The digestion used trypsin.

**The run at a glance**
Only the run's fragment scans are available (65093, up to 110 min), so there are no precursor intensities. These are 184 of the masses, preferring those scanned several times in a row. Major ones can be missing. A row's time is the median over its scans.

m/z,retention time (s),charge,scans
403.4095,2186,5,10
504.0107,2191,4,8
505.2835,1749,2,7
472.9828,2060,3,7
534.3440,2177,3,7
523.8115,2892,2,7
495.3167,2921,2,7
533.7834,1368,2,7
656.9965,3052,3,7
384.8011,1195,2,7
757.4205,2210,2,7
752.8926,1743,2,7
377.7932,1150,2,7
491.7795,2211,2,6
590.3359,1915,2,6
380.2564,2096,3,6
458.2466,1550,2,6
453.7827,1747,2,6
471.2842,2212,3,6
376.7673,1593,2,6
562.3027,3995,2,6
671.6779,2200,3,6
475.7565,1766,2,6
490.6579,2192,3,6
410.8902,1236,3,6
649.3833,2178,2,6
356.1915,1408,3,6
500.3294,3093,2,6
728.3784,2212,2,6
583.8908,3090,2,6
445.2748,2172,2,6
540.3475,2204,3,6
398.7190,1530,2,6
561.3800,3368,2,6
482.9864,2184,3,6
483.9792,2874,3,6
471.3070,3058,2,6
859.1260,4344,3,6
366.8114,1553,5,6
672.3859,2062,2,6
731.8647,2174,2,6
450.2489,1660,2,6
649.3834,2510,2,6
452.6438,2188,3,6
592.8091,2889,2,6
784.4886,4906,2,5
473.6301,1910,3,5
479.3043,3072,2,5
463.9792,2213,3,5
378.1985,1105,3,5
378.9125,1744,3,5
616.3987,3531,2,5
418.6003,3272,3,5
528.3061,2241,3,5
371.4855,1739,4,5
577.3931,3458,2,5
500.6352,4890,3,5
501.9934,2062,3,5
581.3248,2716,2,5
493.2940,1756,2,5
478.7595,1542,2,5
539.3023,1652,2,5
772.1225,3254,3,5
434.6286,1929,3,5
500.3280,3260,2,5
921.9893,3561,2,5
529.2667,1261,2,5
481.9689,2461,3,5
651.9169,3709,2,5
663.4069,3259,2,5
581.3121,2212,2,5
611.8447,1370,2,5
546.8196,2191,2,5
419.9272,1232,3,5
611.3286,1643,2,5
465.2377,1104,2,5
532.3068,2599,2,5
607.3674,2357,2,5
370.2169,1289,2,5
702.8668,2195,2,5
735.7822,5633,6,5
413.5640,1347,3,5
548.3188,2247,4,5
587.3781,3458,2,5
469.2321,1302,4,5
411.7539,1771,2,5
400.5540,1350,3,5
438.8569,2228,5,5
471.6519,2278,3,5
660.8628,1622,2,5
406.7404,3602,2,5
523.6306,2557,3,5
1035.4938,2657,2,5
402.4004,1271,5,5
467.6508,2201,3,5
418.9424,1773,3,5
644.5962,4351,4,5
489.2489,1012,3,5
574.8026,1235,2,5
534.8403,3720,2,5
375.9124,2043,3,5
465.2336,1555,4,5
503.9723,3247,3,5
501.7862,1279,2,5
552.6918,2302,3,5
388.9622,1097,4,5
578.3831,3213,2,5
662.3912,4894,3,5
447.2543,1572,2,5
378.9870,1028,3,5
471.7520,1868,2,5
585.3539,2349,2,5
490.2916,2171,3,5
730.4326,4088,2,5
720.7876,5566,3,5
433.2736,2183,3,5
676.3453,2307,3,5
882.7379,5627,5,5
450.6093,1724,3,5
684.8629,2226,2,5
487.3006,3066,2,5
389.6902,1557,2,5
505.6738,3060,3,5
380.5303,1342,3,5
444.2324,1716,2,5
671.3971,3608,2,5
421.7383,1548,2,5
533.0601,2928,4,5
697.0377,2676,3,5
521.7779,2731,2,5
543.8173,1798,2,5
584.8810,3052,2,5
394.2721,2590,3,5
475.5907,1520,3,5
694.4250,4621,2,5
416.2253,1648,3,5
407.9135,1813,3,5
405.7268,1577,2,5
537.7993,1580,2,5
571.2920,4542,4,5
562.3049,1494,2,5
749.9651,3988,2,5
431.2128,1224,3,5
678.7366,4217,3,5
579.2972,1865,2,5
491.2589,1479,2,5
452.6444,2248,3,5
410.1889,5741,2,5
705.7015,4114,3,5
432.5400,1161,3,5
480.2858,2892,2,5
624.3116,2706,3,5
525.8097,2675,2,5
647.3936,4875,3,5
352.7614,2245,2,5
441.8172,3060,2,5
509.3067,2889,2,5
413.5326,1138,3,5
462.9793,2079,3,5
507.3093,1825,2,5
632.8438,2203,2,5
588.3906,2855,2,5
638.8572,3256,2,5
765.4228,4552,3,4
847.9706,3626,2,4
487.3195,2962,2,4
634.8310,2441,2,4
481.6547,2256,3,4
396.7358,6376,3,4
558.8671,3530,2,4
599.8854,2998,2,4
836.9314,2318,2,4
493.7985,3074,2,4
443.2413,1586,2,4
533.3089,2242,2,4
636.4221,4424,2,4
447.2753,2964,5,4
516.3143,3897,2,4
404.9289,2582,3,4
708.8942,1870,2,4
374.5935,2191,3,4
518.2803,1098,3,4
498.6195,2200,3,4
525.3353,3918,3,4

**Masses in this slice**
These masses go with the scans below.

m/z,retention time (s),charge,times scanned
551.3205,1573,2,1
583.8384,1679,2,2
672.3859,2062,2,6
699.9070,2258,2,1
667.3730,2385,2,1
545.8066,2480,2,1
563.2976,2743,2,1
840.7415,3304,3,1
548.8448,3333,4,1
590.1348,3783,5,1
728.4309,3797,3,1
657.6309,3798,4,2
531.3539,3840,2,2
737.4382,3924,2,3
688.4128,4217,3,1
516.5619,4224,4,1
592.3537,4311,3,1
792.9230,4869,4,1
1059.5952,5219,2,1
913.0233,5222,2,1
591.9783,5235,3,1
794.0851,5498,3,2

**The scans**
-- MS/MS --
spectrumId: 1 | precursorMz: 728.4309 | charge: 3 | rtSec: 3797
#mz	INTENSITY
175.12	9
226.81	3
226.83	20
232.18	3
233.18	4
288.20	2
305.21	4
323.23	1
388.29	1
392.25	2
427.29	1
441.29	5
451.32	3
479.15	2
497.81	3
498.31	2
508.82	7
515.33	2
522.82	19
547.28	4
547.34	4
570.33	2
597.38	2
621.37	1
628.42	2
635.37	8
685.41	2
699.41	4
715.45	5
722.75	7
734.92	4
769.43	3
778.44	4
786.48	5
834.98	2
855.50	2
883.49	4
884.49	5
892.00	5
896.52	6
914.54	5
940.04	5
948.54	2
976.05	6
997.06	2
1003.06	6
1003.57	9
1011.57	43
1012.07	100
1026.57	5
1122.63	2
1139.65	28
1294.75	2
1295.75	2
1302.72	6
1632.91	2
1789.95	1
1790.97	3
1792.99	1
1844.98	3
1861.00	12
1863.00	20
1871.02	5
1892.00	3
Shortlist:
1. [TMTpro]-SGK[TMTpro]YPQQASLNLLR | firm, 99%
Ions assigned:
mz,ion
175.12,y1
288.20,y2
305.21,whole tag
392.25,b1
441.29,b3^2
515.33,y4
522.82,b4^2
570.33,y10^2
628.42,y5
635.37,b6^2
699.41,b7^2
715.45,y6
722.75,parent-NH3^3
734.92,b8^2
769.43,b9-H2O^2
778.44,b9^2
786.48,y7
834.98,b10^2
883.49,b11-NH3^2
892.00,b11^2
896.52,y13^2
914.54,y8
940.04,b12-NH3^2
948.54,b12^2
1122.63,y10-NH3
1139.65,y10
1302.72,y11

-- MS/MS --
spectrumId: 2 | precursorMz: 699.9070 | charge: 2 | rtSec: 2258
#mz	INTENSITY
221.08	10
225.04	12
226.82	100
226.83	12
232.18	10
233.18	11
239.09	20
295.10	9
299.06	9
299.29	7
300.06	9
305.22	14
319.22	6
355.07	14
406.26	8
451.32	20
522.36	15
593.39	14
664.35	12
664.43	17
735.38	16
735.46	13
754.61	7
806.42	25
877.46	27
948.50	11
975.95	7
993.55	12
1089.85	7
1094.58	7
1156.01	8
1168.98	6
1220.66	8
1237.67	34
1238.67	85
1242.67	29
Shortlist:
1. [TMTpro]-TEEAAAAK[TMTpro] | firm, 99%
Ions assigned:
mz,ion
305.22,whole tag
406.26,b1
451.32,y1
522.36,y2
593.39,y3
664.35,b3
664.43,y4
735.38,b4
806.42,b5
877.46,b6
948.50,b7
993.55,y7

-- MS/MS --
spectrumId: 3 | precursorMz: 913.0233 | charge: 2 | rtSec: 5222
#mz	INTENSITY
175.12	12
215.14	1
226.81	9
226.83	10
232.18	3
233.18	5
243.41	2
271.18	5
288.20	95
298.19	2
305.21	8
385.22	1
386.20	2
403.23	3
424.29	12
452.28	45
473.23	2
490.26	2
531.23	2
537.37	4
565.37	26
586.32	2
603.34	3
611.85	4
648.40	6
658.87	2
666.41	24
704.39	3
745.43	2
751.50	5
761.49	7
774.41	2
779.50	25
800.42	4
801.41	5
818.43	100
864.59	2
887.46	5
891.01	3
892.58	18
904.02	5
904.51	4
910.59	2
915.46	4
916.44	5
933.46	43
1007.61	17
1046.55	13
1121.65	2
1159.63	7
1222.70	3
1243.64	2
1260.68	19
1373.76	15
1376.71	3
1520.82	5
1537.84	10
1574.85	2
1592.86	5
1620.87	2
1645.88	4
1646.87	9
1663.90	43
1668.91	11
Shortlist:
1. [TMTpro]-FITIIN[Deamidated]NTLSDIR | firm, 99%
Ions assigned:
mz,ion
175.12,y1
215.14,internal-IT
271.18,y2-NH3
288.20,y2
305.21,whole tag
385.22,y3-H2O
386.20,y3-NH3
403.23,y3
424.29,a1
452.28,b1
473.23,y4-NH3
490.26,y4
537.37,a2
565.37,b2
586.32,y5-NH3
603.34,y5
648.40,b3-H2O
666.41,b3
704.39,y6
751.50,a4
761.49,b4-H2O
779.50,b4
800.42,y7-H2O
801.41,y7-NH3
818.43,y7
864.59,a5
892.58,b5
904.02,parent-H2O^2
904.51,parent-NH3^2
915.46,y8-H2O
916.44,y8-NH3
933.46,y8
1007.61,b6
1046.55,y9
1121.65,b7
1159.63,y10
1222.70,b8
1243.64,y11-NH3
1260.68,y11
1373.76,y12
1520.82,b11-NH3
1537.84,b11

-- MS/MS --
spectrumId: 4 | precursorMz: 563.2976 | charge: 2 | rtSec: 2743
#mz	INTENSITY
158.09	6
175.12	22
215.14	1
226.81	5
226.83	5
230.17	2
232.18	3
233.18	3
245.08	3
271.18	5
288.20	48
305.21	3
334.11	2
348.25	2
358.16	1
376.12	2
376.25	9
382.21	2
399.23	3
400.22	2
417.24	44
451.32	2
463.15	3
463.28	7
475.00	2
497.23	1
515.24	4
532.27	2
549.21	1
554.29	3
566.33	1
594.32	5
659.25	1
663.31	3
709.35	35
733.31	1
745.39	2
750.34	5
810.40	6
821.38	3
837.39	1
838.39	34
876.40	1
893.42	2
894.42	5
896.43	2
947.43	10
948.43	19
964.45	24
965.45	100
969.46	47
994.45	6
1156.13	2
Shortlist:
1. [TMTpro]-ASMDELR | firm, 99%
Ions assigned:
mz,ion
158.09,y1-NH3
175.12,y1
245.08,internal-DE
271.18,y2-NH3
288.20,y2
305.21,whole tag
334.11,internal-SMD
348.25,a1
358.16,internal-DEL
376.12,internal-MDE
376.25,b1
399.23,y3-H2O
400.22,y3-NH3
417.24,y3
463.15,internal-SMDE
463.28,b2
515.24,y4-NH3
532.27,y4
554.29,parent-H2O^2
566.33,a3
594.32,b3
663.31,y5
709.35,b4
733.31,y6-NH3
750.34,y6
810.40,a5
838.39,b5

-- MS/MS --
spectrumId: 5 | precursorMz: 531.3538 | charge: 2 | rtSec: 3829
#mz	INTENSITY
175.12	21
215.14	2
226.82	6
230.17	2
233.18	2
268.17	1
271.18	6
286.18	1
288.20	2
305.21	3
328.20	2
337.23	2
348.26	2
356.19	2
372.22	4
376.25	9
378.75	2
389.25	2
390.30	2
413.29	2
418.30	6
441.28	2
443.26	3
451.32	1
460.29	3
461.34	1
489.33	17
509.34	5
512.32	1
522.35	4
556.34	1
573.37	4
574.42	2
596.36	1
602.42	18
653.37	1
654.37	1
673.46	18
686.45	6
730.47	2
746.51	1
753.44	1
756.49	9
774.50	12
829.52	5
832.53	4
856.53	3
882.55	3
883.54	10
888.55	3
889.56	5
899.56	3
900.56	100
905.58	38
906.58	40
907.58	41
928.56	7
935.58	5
Shortlist:
1. [TMTpro]-ALIATIR | good, 95%
Ions assigned:
mz,ion
175.12,y1
268.17,internal-IAT-H2O
271.18,y2-NH3
286.18,internal-IAT
288.20,y2
305.21,whole tag
348.26,a1
372.22,y3-NH3
376.25,b1
389.25,y3
443.26,y4-NH3
460.29,y4
461.34,a2
489.33,b2
522.35,parent-H2O^2
556.34,y5-NH3
573.37,y5
574.42,a3
602.42,b3
673.46,b4
686.45,y6
746.51,a5
756.49,b5-H2O
774.50,b5

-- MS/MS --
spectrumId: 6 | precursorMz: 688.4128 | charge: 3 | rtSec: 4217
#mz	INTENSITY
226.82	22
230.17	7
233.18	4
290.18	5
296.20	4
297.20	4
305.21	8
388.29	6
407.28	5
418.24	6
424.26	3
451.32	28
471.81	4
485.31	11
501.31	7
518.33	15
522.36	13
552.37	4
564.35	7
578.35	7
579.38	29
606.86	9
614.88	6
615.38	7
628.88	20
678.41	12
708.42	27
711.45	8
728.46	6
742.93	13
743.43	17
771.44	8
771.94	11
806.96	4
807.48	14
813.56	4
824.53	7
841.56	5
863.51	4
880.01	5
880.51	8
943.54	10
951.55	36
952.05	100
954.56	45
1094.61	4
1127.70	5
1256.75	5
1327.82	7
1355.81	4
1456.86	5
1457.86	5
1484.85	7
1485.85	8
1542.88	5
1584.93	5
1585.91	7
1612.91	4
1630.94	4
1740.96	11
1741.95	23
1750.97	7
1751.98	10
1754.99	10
Shortlist:
1. [TMTpro]-GRPLIQWTVEGAK[TMTpro] | firm, 99%
Ions assigned:
mz,ion
305.21,whole tag
451.32,y1
485.31,b6^2
501.31,b2-NH3
522.36,y2
578.35,b7^2
579.38,y3
628.88,b8^2
678.41,b9^2
708.42,y4
711.45,b4-NH3
742.93,b10^2
743.43,b10^2+i
771.44,b11^2
771.94,b11^2+i
806.96,b12^2
807.48,y5
813.56,a5
824.53,b5-NH3
841.56,b5
1094.61,y7
1256.75,b8
1327.82,a9
1355.81,b9
1456.86,a10
1457.86,a10+i
1484.85,b10
1485.85,b10+i
1612.91,b12

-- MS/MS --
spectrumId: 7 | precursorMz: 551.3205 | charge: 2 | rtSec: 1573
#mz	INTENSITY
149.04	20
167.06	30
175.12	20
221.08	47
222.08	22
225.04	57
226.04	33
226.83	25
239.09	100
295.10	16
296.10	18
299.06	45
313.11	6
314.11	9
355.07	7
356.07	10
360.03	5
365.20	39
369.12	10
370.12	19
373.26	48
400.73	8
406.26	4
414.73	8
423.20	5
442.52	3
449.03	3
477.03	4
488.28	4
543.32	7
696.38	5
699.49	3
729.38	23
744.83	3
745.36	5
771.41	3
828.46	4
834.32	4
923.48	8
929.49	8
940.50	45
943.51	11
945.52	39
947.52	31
Shortlist:
1. [TMTpro]-THADVVR | firm, 98%
Ions assigned:
mz,ion
175.12,y1
365.20,b4^2
373.26,y3
406.26,b1
414.73,b5^2
488.28,y4
543.32,b2
696.38,y6
729.38,b4

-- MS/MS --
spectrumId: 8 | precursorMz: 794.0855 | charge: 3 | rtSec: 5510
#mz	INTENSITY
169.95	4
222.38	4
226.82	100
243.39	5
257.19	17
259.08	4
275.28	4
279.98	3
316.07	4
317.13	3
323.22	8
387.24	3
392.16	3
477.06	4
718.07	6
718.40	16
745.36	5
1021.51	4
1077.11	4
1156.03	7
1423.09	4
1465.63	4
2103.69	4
Shortlist: no peptide assigned

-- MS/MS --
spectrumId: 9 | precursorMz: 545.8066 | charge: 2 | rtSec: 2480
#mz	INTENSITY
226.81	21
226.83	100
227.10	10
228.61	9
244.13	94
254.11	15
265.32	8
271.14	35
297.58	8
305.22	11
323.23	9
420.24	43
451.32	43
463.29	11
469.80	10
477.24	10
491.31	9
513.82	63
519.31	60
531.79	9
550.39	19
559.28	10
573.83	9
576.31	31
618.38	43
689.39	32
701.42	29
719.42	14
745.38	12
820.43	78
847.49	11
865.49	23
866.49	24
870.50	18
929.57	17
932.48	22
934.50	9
Shortlist:
1. [TMTpro]-DVVTQPQ | good, 95%
Ions assigned:
mz,ion
227.10,y2-NH3
244.13,y2
305.22,whole tag
420.24,b1
491.31,a2
519.31,b2
618.38,b3
701.42,b4-H2O
719.42,b4
847.49,b5

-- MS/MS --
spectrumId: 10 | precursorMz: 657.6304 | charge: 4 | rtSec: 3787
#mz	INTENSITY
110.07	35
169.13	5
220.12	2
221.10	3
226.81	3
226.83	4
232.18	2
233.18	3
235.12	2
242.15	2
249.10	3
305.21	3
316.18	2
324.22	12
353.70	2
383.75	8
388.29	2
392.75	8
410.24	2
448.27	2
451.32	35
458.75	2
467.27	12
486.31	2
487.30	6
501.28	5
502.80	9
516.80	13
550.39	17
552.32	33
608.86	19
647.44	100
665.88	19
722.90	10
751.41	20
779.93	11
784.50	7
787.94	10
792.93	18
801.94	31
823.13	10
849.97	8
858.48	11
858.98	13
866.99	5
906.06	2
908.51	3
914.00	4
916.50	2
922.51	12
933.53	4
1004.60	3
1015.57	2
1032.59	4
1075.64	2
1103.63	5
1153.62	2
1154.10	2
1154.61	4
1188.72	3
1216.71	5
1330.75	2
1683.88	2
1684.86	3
Shortlist:
1. [TMTpro]-RNMINVALNNGTLQHPVK[TMTpro] | firm, 99%
Ions assigned:
mz,ion
110.07,H immonium
235.12,internal-HP
242.15,internal-LQ
305.21,whole tag
324.22,y3^2
353.70,b3^2
392.75,y4^2
410.24,b4^2
448.27,y5-NH3^2
451.32,y1
458.75,b5-NH3^2
467.27,b5^2
516.80,b6^2
550.39,y2
552.32,b7^2
608.86,b8^2
647.44,y3
665.88,b9^2
722.90,b10^2
751.41,b11^2
784.50,y4
792.93,b12-H2O^2
801.94,b12^2
849.97,b13-NH3^2
858.48,b13^2
858.98,b13^2+i
914.00,b14-NH3^2
916.50,b5-NH3
922.51,b14^2
933.53,b5
1004.60,a6
1015.57,b6-NH3
1032.59,b6
1075.64,a7
1103.63,b7
1188.72,a8
1216.71,b8
1330.75,b9

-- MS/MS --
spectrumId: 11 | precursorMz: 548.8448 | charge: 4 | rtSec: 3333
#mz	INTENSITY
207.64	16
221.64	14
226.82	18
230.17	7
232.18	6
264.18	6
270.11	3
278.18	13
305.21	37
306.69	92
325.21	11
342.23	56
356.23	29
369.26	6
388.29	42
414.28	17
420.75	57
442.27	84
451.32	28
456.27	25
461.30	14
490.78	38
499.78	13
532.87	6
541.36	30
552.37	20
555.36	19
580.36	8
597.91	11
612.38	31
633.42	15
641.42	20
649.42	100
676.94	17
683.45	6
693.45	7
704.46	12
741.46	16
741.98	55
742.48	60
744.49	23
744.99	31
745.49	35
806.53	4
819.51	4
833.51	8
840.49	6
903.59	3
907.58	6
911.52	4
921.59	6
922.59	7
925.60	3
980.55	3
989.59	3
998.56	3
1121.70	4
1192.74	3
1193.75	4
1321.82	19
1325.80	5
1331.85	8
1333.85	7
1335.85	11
Shortlist:
1. [TMTpro]-HLGVEASLK[TMTpro]PTK[TMTpro] | firm, 99%
Ions assigned:
mz,ion
221.64,b1^2
278.18,b2^2
305.21,whole tag
306.69,b3^2
325.21,y3^2
356.23,b4^2
414.28,a1
420.75,b5^2
442.27,b1
451.32,y1
456.27,b6^2
490.78,b7-H2O^2
499.78,b7^2
541.36,y4^2
552.37,y2
555.36,b2
597.91,y5^2
612.38,b3
633.42,internal-SLK[TMTpro]
641.42,y6^2
649.42,y3
676.94,y7^2
704.46,internal-ASLK[TMTpro]
741.46,y8^2
744.49,internal-LK[TMTpro]PT
819.51,y10^2
840.49,b5
911.52,b6
980.55,b7-H2O
998.56,b7
1335.85,y7-NH3

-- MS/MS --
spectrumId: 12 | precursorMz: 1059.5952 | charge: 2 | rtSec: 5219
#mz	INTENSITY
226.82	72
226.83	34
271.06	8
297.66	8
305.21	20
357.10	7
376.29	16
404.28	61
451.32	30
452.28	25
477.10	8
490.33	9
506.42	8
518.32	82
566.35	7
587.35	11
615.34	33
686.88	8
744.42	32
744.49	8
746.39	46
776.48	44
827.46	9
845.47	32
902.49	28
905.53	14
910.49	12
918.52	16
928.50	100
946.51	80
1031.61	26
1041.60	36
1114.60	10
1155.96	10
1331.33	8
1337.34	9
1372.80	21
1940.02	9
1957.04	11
Shortlist:
1. [TMTpro]-FYMPGTLVEPLDK[TMTpro] | firm, 99%
Ions assigned:
mz,ion
305.21,whole tag
451.32,y1
452.28,b1
566.35,y2
587.35,a2
615.34,b2
746.39,b3
776.48,y4
905.53,y5
1114.60,b7
1372.80,y10

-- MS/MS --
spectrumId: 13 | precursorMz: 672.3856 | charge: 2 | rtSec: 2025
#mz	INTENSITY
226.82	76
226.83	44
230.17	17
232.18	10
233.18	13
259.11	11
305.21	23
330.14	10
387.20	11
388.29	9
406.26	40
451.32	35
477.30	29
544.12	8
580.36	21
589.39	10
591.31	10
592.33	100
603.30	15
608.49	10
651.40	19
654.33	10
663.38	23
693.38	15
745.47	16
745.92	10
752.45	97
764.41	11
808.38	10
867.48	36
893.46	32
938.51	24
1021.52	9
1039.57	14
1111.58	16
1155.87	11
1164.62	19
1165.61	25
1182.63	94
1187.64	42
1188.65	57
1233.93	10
Shortlist:
1. [TMTpro]-TADTAEK[TMTpro] | firm, 99%
Ions assigned:
mz,ion
305.21,whole tag
406.26,b1
451.32,y1
477.30,b2
580.36,y2
592.33,b3
651.40,y3
663.38,parent-H2O^2
693.38,b4
752.45,y4
764.41,b5
867.48,y5
893.46,b6
938.51,y6

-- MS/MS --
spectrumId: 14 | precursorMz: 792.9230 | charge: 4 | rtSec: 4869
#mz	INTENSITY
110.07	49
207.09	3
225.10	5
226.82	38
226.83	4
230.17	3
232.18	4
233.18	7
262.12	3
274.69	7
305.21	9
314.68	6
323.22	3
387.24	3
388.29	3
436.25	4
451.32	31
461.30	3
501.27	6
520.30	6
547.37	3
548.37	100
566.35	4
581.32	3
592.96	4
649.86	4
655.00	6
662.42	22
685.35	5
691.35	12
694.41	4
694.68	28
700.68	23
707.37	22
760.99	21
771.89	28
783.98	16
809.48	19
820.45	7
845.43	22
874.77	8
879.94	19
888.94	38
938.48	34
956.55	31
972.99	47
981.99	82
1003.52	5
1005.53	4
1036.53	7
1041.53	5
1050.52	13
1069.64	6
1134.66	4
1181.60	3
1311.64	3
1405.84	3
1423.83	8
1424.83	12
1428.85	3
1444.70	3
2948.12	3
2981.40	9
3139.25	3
Shortlist:
1. [TMTpro]-TNPNNRPSIDEFSVSHIFFNPK[TMTpro] | firm, 99%
Ions assigned:
mz,ion
110.07,H immonium
207.09,internal-SH-H2O
225.10,internal-SH
262.12,internal-FN
274.69,y2^2
305.21,whole tag
451.32,y1
501.27,b6^2
520.30,b2
548.37,y2
649.86,b9^2
662.42,y3
700.68,b16^3
707.37,b10^2
771.89,b11^2
809.48,y4
879.94,b13-H2O^2
888.94,b13^2
938.48,b14^2
956.55,y5
972.99,b15-H2O^2
981.99,b15^2
1041.53,b16-H2O^2
1050.52,b16^2
1069.64,y6

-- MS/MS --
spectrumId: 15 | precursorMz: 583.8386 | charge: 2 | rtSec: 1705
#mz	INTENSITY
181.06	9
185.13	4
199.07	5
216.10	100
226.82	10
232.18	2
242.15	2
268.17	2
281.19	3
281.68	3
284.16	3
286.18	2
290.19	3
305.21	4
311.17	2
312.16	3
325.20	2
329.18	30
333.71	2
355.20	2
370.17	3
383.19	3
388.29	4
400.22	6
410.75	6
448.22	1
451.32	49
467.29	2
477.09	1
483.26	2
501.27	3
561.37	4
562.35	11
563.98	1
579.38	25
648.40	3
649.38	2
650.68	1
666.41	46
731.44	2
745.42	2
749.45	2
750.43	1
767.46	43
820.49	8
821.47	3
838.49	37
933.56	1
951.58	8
Shortlist:
1. SQIATSQK[TMTpro] | firm, 99%
Ions assigned:
mz,ion
185.13,internal-IA
199.07,b2-NH3
216.10,b2
242.15,internal-QI
268.17,internal-IAT-H2O
286.18,internal-IAT
305.21,whole tag
311.17,b3-H2O
312.16,b3-NH3
329.18,b3
383.19,b4-NH3
400.22,b4
410.75,y5-H2O^2
451.32,y1
467.29,y6-H2O^2
483.26,b5-H2O
501.27,b5
561.37,y2-H2O
562.35,y2-NH3
579.38,y2
648.40,y3-H2O
649.38,y3-NH3
666.41,y3
749.45,y4-H2O
750.43,y4-NH3
767.46,y4
820.49,y5-H2O
821.47,y5-NH3
838.49,y5
933.56,y6-H2O
951.58,y6

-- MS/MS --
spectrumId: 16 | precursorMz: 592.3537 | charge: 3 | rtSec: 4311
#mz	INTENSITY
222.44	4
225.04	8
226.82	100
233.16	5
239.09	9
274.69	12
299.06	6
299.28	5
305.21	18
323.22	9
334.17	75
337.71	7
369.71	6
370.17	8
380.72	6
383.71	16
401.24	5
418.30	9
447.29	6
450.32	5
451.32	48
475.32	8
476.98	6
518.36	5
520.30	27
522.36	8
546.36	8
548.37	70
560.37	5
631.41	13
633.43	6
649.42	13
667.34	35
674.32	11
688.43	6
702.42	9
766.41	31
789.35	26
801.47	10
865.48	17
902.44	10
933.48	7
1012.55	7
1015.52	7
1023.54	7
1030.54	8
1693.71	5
Shortlist:
1. [TMTpro]-TNM[Oxidation]VVFLTPK[TMTpro] at M+1 | firm, 99%
Ions assigned:
mz,ion
274.69,y2^2
305.21,whole tag
451.32,y1
520.30,b2
548.37,y2
631.41,y3-H2O
649.42,y3
667.34,b3
702.42,b4-CH4SO
766.41,b4
865.48,b5
1012.55,b6

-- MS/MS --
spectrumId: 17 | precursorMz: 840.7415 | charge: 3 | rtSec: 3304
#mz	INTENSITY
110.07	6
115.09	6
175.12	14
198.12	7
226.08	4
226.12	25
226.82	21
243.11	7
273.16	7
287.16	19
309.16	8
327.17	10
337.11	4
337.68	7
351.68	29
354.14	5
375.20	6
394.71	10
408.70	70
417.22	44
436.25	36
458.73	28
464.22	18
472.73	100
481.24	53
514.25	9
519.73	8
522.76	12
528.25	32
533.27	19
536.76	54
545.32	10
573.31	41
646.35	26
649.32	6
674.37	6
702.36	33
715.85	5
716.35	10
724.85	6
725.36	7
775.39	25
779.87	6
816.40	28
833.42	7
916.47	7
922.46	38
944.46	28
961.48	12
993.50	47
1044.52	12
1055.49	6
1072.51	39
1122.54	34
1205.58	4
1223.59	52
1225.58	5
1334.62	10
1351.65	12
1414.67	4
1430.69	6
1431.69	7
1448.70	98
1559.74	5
Shortlist:
1. [TMTpro]-MHENQQPQTEAFELSAAER | firm, 99%
Ions assigned:
mz,ion
110.07,H immonium
175.12,y1
198.12,internal-QP-CO
226.12,internal-QP
243.11,internal-NQ
287.16,b2^2
309.16,internal-PQT-H2O
327.17,internal-PQT
351.68,b3^2
375.20,y3
408.70,b4^2
436.25,b1
464.22,b5-NH3^2
472.73,b5^2
528.25,b6-NH3^2
533.27,y5
536.76,b6^2
545.32,a2
573.31,b2
646.35,y6
649.32,b8^2
674.37,a3
702.36,b3
715.85,y13-H2O^2
716.35,y13-NH3^2
724.85,y13^2
725.36,y13^2+i
775.39,y7
779.87,y14-H2O^2
816.40,b4
916.47,a5
922.46,y8
944.46,b5
993.50,y9
1044.52,a6
1055.49,b6-NH3
1072.51,b6
1122.54,y10
1205.58,y11-H2O
1223.59,y11
1334.62,y12-NH3
1351.65,y12
1430.69,y13-H2O
1431.69,y13-NH3
1448.70,y13
1559.74,y14-NH3

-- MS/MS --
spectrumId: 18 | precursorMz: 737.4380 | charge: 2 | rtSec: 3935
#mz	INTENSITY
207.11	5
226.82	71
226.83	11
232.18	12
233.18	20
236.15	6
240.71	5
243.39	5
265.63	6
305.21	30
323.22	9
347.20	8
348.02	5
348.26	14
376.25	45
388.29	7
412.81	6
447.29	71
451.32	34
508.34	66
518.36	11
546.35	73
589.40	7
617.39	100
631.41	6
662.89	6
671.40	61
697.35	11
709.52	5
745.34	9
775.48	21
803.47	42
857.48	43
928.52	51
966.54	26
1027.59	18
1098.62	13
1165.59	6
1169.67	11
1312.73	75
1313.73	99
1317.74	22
Shortlist:
1. [TMTpro]-AAVAWYGK[TMTpro] | firm, 99%
Ions assigned:
mz,ion
305.21,whole tag
348.26,a1
376.25,b1
447.29,b2
451.32,y1
508.34,y2
518.36,a3
546.35,b3
589.40,a4
617.39,b4
671.40,y3
775.48,a5
803.47,b5
857.48,y4
928.52,y5
966.54,b6
1027.59,y6
1098.62,y7

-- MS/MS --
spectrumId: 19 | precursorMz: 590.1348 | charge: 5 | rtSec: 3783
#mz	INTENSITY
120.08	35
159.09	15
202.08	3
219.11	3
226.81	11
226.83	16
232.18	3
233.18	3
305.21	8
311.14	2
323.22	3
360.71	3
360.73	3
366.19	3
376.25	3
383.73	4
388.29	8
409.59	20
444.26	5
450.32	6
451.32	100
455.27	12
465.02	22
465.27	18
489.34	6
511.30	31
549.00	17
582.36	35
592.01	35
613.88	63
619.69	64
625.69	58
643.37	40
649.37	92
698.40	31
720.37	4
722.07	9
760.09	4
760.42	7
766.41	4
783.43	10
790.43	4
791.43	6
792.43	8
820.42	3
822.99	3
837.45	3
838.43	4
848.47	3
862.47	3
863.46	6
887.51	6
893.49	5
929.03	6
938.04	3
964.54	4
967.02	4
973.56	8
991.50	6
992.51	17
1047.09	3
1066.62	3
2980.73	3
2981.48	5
Shortlist:
1. [TMTpro]-RAFK[TMTpro]DHPAIETAFANSMK[TMTpro] | firm, 99%
Ions assigned:
mz,ion
120.08,F immonium
202.08,internal-NS
219.11,internal-AF
305.21,whole tag
409.59,b5^3
451.32,y1
455.27,b6^3
511.30,b8^3
549.00,b9^3
582.36,y2
592.01,b10^3
613.88,b5^2
625.69,b11^3
649.37,b12^3
698.40,b13^3
722.07,b14^3
760.09,b15^3
760.42,b15^3+i
766.41,y4-NH3
783.43,y4
792.43,y12^2
822.99,b9^2
837.45,y5-NH3
887.51,b10^2
929.03,b11-H2O^2
938.04,b11^2
973.56,b12^2
1047.09,b13^2

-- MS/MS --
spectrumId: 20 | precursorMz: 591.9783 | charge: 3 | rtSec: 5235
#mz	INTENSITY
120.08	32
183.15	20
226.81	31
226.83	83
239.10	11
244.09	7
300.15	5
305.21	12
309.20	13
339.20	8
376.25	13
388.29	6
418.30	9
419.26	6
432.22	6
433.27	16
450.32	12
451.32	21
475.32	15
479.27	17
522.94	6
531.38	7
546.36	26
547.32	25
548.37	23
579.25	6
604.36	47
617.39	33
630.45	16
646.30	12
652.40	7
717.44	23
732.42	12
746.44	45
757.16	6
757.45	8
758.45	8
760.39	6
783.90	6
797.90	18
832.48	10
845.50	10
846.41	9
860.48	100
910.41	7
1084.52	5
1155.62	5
Shortlist:
1. [TMTpro]-AVELFSLMM[Oxidation]QER | good, 90%
2. [TMTpro]-AVELFSLM[Oxidation]MQER | speculative, 5%
The fragments leave the site open.
Ions assigned for the first candidate:
mz,ion
120.08,F immonium
305.21,whole tag
376.25,b1
432.22,y3
475.32,b2
579.25,y4
604.36,b3
646.30,y5-CH4SO
717.44,b4
846.41,y7-CH4SO
910.41,y7

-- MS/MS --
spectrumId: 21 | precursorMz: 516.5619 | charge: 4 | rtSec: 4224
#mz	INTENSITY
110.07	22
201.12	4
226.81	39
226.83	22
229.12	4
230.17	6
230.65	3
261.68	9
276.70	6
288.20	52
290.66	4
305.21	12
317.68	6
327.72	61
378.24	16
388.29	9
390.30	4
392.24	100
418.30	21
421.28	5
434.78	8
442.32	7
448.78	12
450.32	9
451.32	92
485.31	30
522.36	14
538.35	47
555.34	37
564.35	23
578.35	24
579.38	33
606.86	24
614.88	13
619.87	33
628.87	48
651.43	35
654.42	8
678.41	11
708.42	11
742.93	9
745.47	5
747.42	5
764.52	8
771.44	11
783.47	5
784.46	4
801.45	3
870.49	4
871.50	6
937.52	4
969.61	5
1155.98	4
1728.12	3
The same neutral mass as scan 6, in a different charge state and at about the same time. Shared peaks include that scan's b8^2, b9^2, b10^2, b11^2, y1, y2, y3 and y4.
Shortlist:
1. [TMTpro]-GRPLIQWTVEGAK[TMTpro] | firm, 99%
Ions assigned:
mz,ion
261.68,y2^2
305.21,whole tag
421.28,b5^2
451.32,y1
485.31,b6^2
522.36,y2
578.35,b7^2
579.38,y3
619.87,b8-H2O^2
628.87,b8^2
678.41,b9^2
708.42,y4
742.93,b10^2
771.44,b11^2
969.61,b6
Further peaks fit a co-eluting peptide: [TMTpro]-LVHEILSK[TMTpro], charge 3, m/z 516.33; its peaks: y2 538.35, y3 651.43, b3 654.42, y4 764.52, b4 783.47

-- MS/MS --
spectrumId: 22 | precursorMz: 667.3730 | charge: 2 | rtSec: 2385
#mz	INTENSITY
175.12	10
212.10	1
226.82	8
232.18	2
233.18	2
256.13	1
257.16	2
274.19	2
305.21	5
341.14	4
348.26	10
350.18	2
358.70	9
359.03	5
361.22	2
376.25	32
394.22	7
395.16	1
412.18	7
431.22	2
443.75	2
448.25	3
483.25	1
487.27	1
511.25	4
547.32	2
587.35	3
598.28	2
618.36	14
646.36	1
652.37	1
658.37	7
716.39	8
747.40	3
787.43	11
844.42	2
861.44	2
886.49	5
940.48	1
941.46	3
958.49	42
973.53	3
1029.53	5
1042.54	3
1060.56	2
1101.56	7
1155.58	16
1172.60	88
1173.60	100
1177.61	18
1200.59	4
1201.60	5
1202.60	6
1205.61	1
Shortlist:
1. [TMTpro]-APNEAVSSVR | firm, 99%
Ions assigned:
mz,ion
175.12,y1
257.16,y2-NH3
274.19,y2
305.21,whole tag
341.14,internal-PNE
348.26,a1
361.22,y3
376.25,b1
412.18,internal-PNEA
431.22,y8^2
448.25,y4
511.25,internal-PNEAV
547.32,y5
587.35,b3
598.28,internal-PNEAVS
618.36,y6
658.37,parent-H2O^2
716.39,b4
747.40,y7
787.43,b5
844.42,y8-NH3
861.44,y8
886.49,b6
940.48,y9-H2O
941.46,y9-NH3
958.49,y9
973.53,b7
1042.54,b8-H2O
1060.56,b8

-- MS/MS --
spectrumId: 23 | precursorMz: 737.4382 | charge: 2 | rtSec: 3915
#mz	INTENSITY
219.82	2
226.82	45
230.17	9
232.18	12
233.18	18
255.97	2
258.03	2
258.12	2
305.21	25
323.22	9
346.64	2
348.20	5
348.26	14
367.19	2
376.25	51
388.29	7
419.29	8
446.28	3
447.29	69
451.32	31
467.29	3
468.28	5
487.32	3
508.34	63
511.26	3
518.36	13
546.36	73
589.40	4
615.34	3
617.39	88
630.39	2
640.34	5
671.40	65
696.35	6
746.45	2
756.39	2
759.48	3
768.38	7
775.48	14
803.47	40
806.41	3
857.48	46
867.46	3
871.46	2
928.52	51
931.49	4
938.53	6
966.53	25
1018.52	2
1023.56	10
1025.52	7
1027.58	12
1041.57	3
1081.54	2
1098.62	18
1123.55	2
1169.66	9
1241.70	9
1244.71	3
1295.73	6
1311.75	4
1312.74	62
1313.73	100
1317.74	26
The same precursor as scan 18 and at about the same time. Shared peaks include scan 18's b6, y1, y2, y3, y4, y5, y6 and y7.
Shortlist:
1. [TMTpro]-AAVAWYGK[TMTpro] | firm, 99%
Ions assigned:
mz,ion
258.12,internal-AW
305.21,whole tag
348.26,a1
376.25,b1
419.29,a2
447.29,b2
451.32,y1
508.34,y2
518.36,a3
546.36,b3
589.40,a4
617.39,b4
671.40,y3
775.48,a5
803.47,b5
857.48,y4
928.52,y5
966.53,b6
1023.56,b7
1027.58,y6
1098.62,y7

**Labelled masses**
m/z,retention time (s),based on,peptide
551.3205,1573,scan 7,[TMTpro]-THADVVR
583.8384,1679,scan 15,SQIATSQK[TMTpro]
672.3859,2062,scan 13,[TMTpro]-TADTAEK[TMTpro]
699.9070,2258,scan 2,[TMTpro]-TEEAAAAK[TMTpro]
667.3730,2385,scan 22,[TMTpro]-APNEAVSSVR
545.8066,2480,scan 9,[TMTpro]-DVVTQPQ
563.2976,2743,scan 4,[TMTpro]-ASMDELR
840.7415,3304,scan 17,[TMTpro]-MHENQQPQTEAFELSAAER
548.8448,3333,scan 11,[TMTpro]-HLGVEASLK[TMTpro]PTK[TMTpro]
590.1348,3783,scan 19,[TMTpro]-RAFK[TMTpro]DHPAIETAFANSMK[TMTpro]
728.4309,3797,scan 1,[TMTpro]-SGK[TMTpro]YPQQASLNLLR
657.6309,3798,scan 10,[TMTpro]-RNMINVALNNGTLQHPVK[TMTpro]
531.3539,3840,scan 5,[TMTpro]-ALIATIR
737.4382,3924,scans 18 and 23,[TMTpro]-AAVAWYGK[TMTpro]
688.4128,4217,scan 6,[TMTpro]-GRPLIQWTVEGAK[TMTpro]
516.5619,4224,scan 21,[TMTpro]-GRPLIQWTVEGAK[TMTpro]
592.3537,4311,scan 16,[TMTpro]-TNM[Oxidation]VVFLTPK[TMTpro] at M+1
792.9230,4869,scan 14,[TMTpro]-TNPNNRPSIDEFSVSHIFFNPK[TMTpro]
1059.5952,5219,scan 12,[TMTpro]-FYMPGTLVEPLDK[TMTpro]
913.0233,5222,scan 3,[TMTpro]-FITIIN[Deamidated]NTLSDIR
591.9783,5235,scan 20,[TMTpro]-AVELFSLMM[Oxidation]QER (site uncertain)
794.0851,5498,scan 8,no label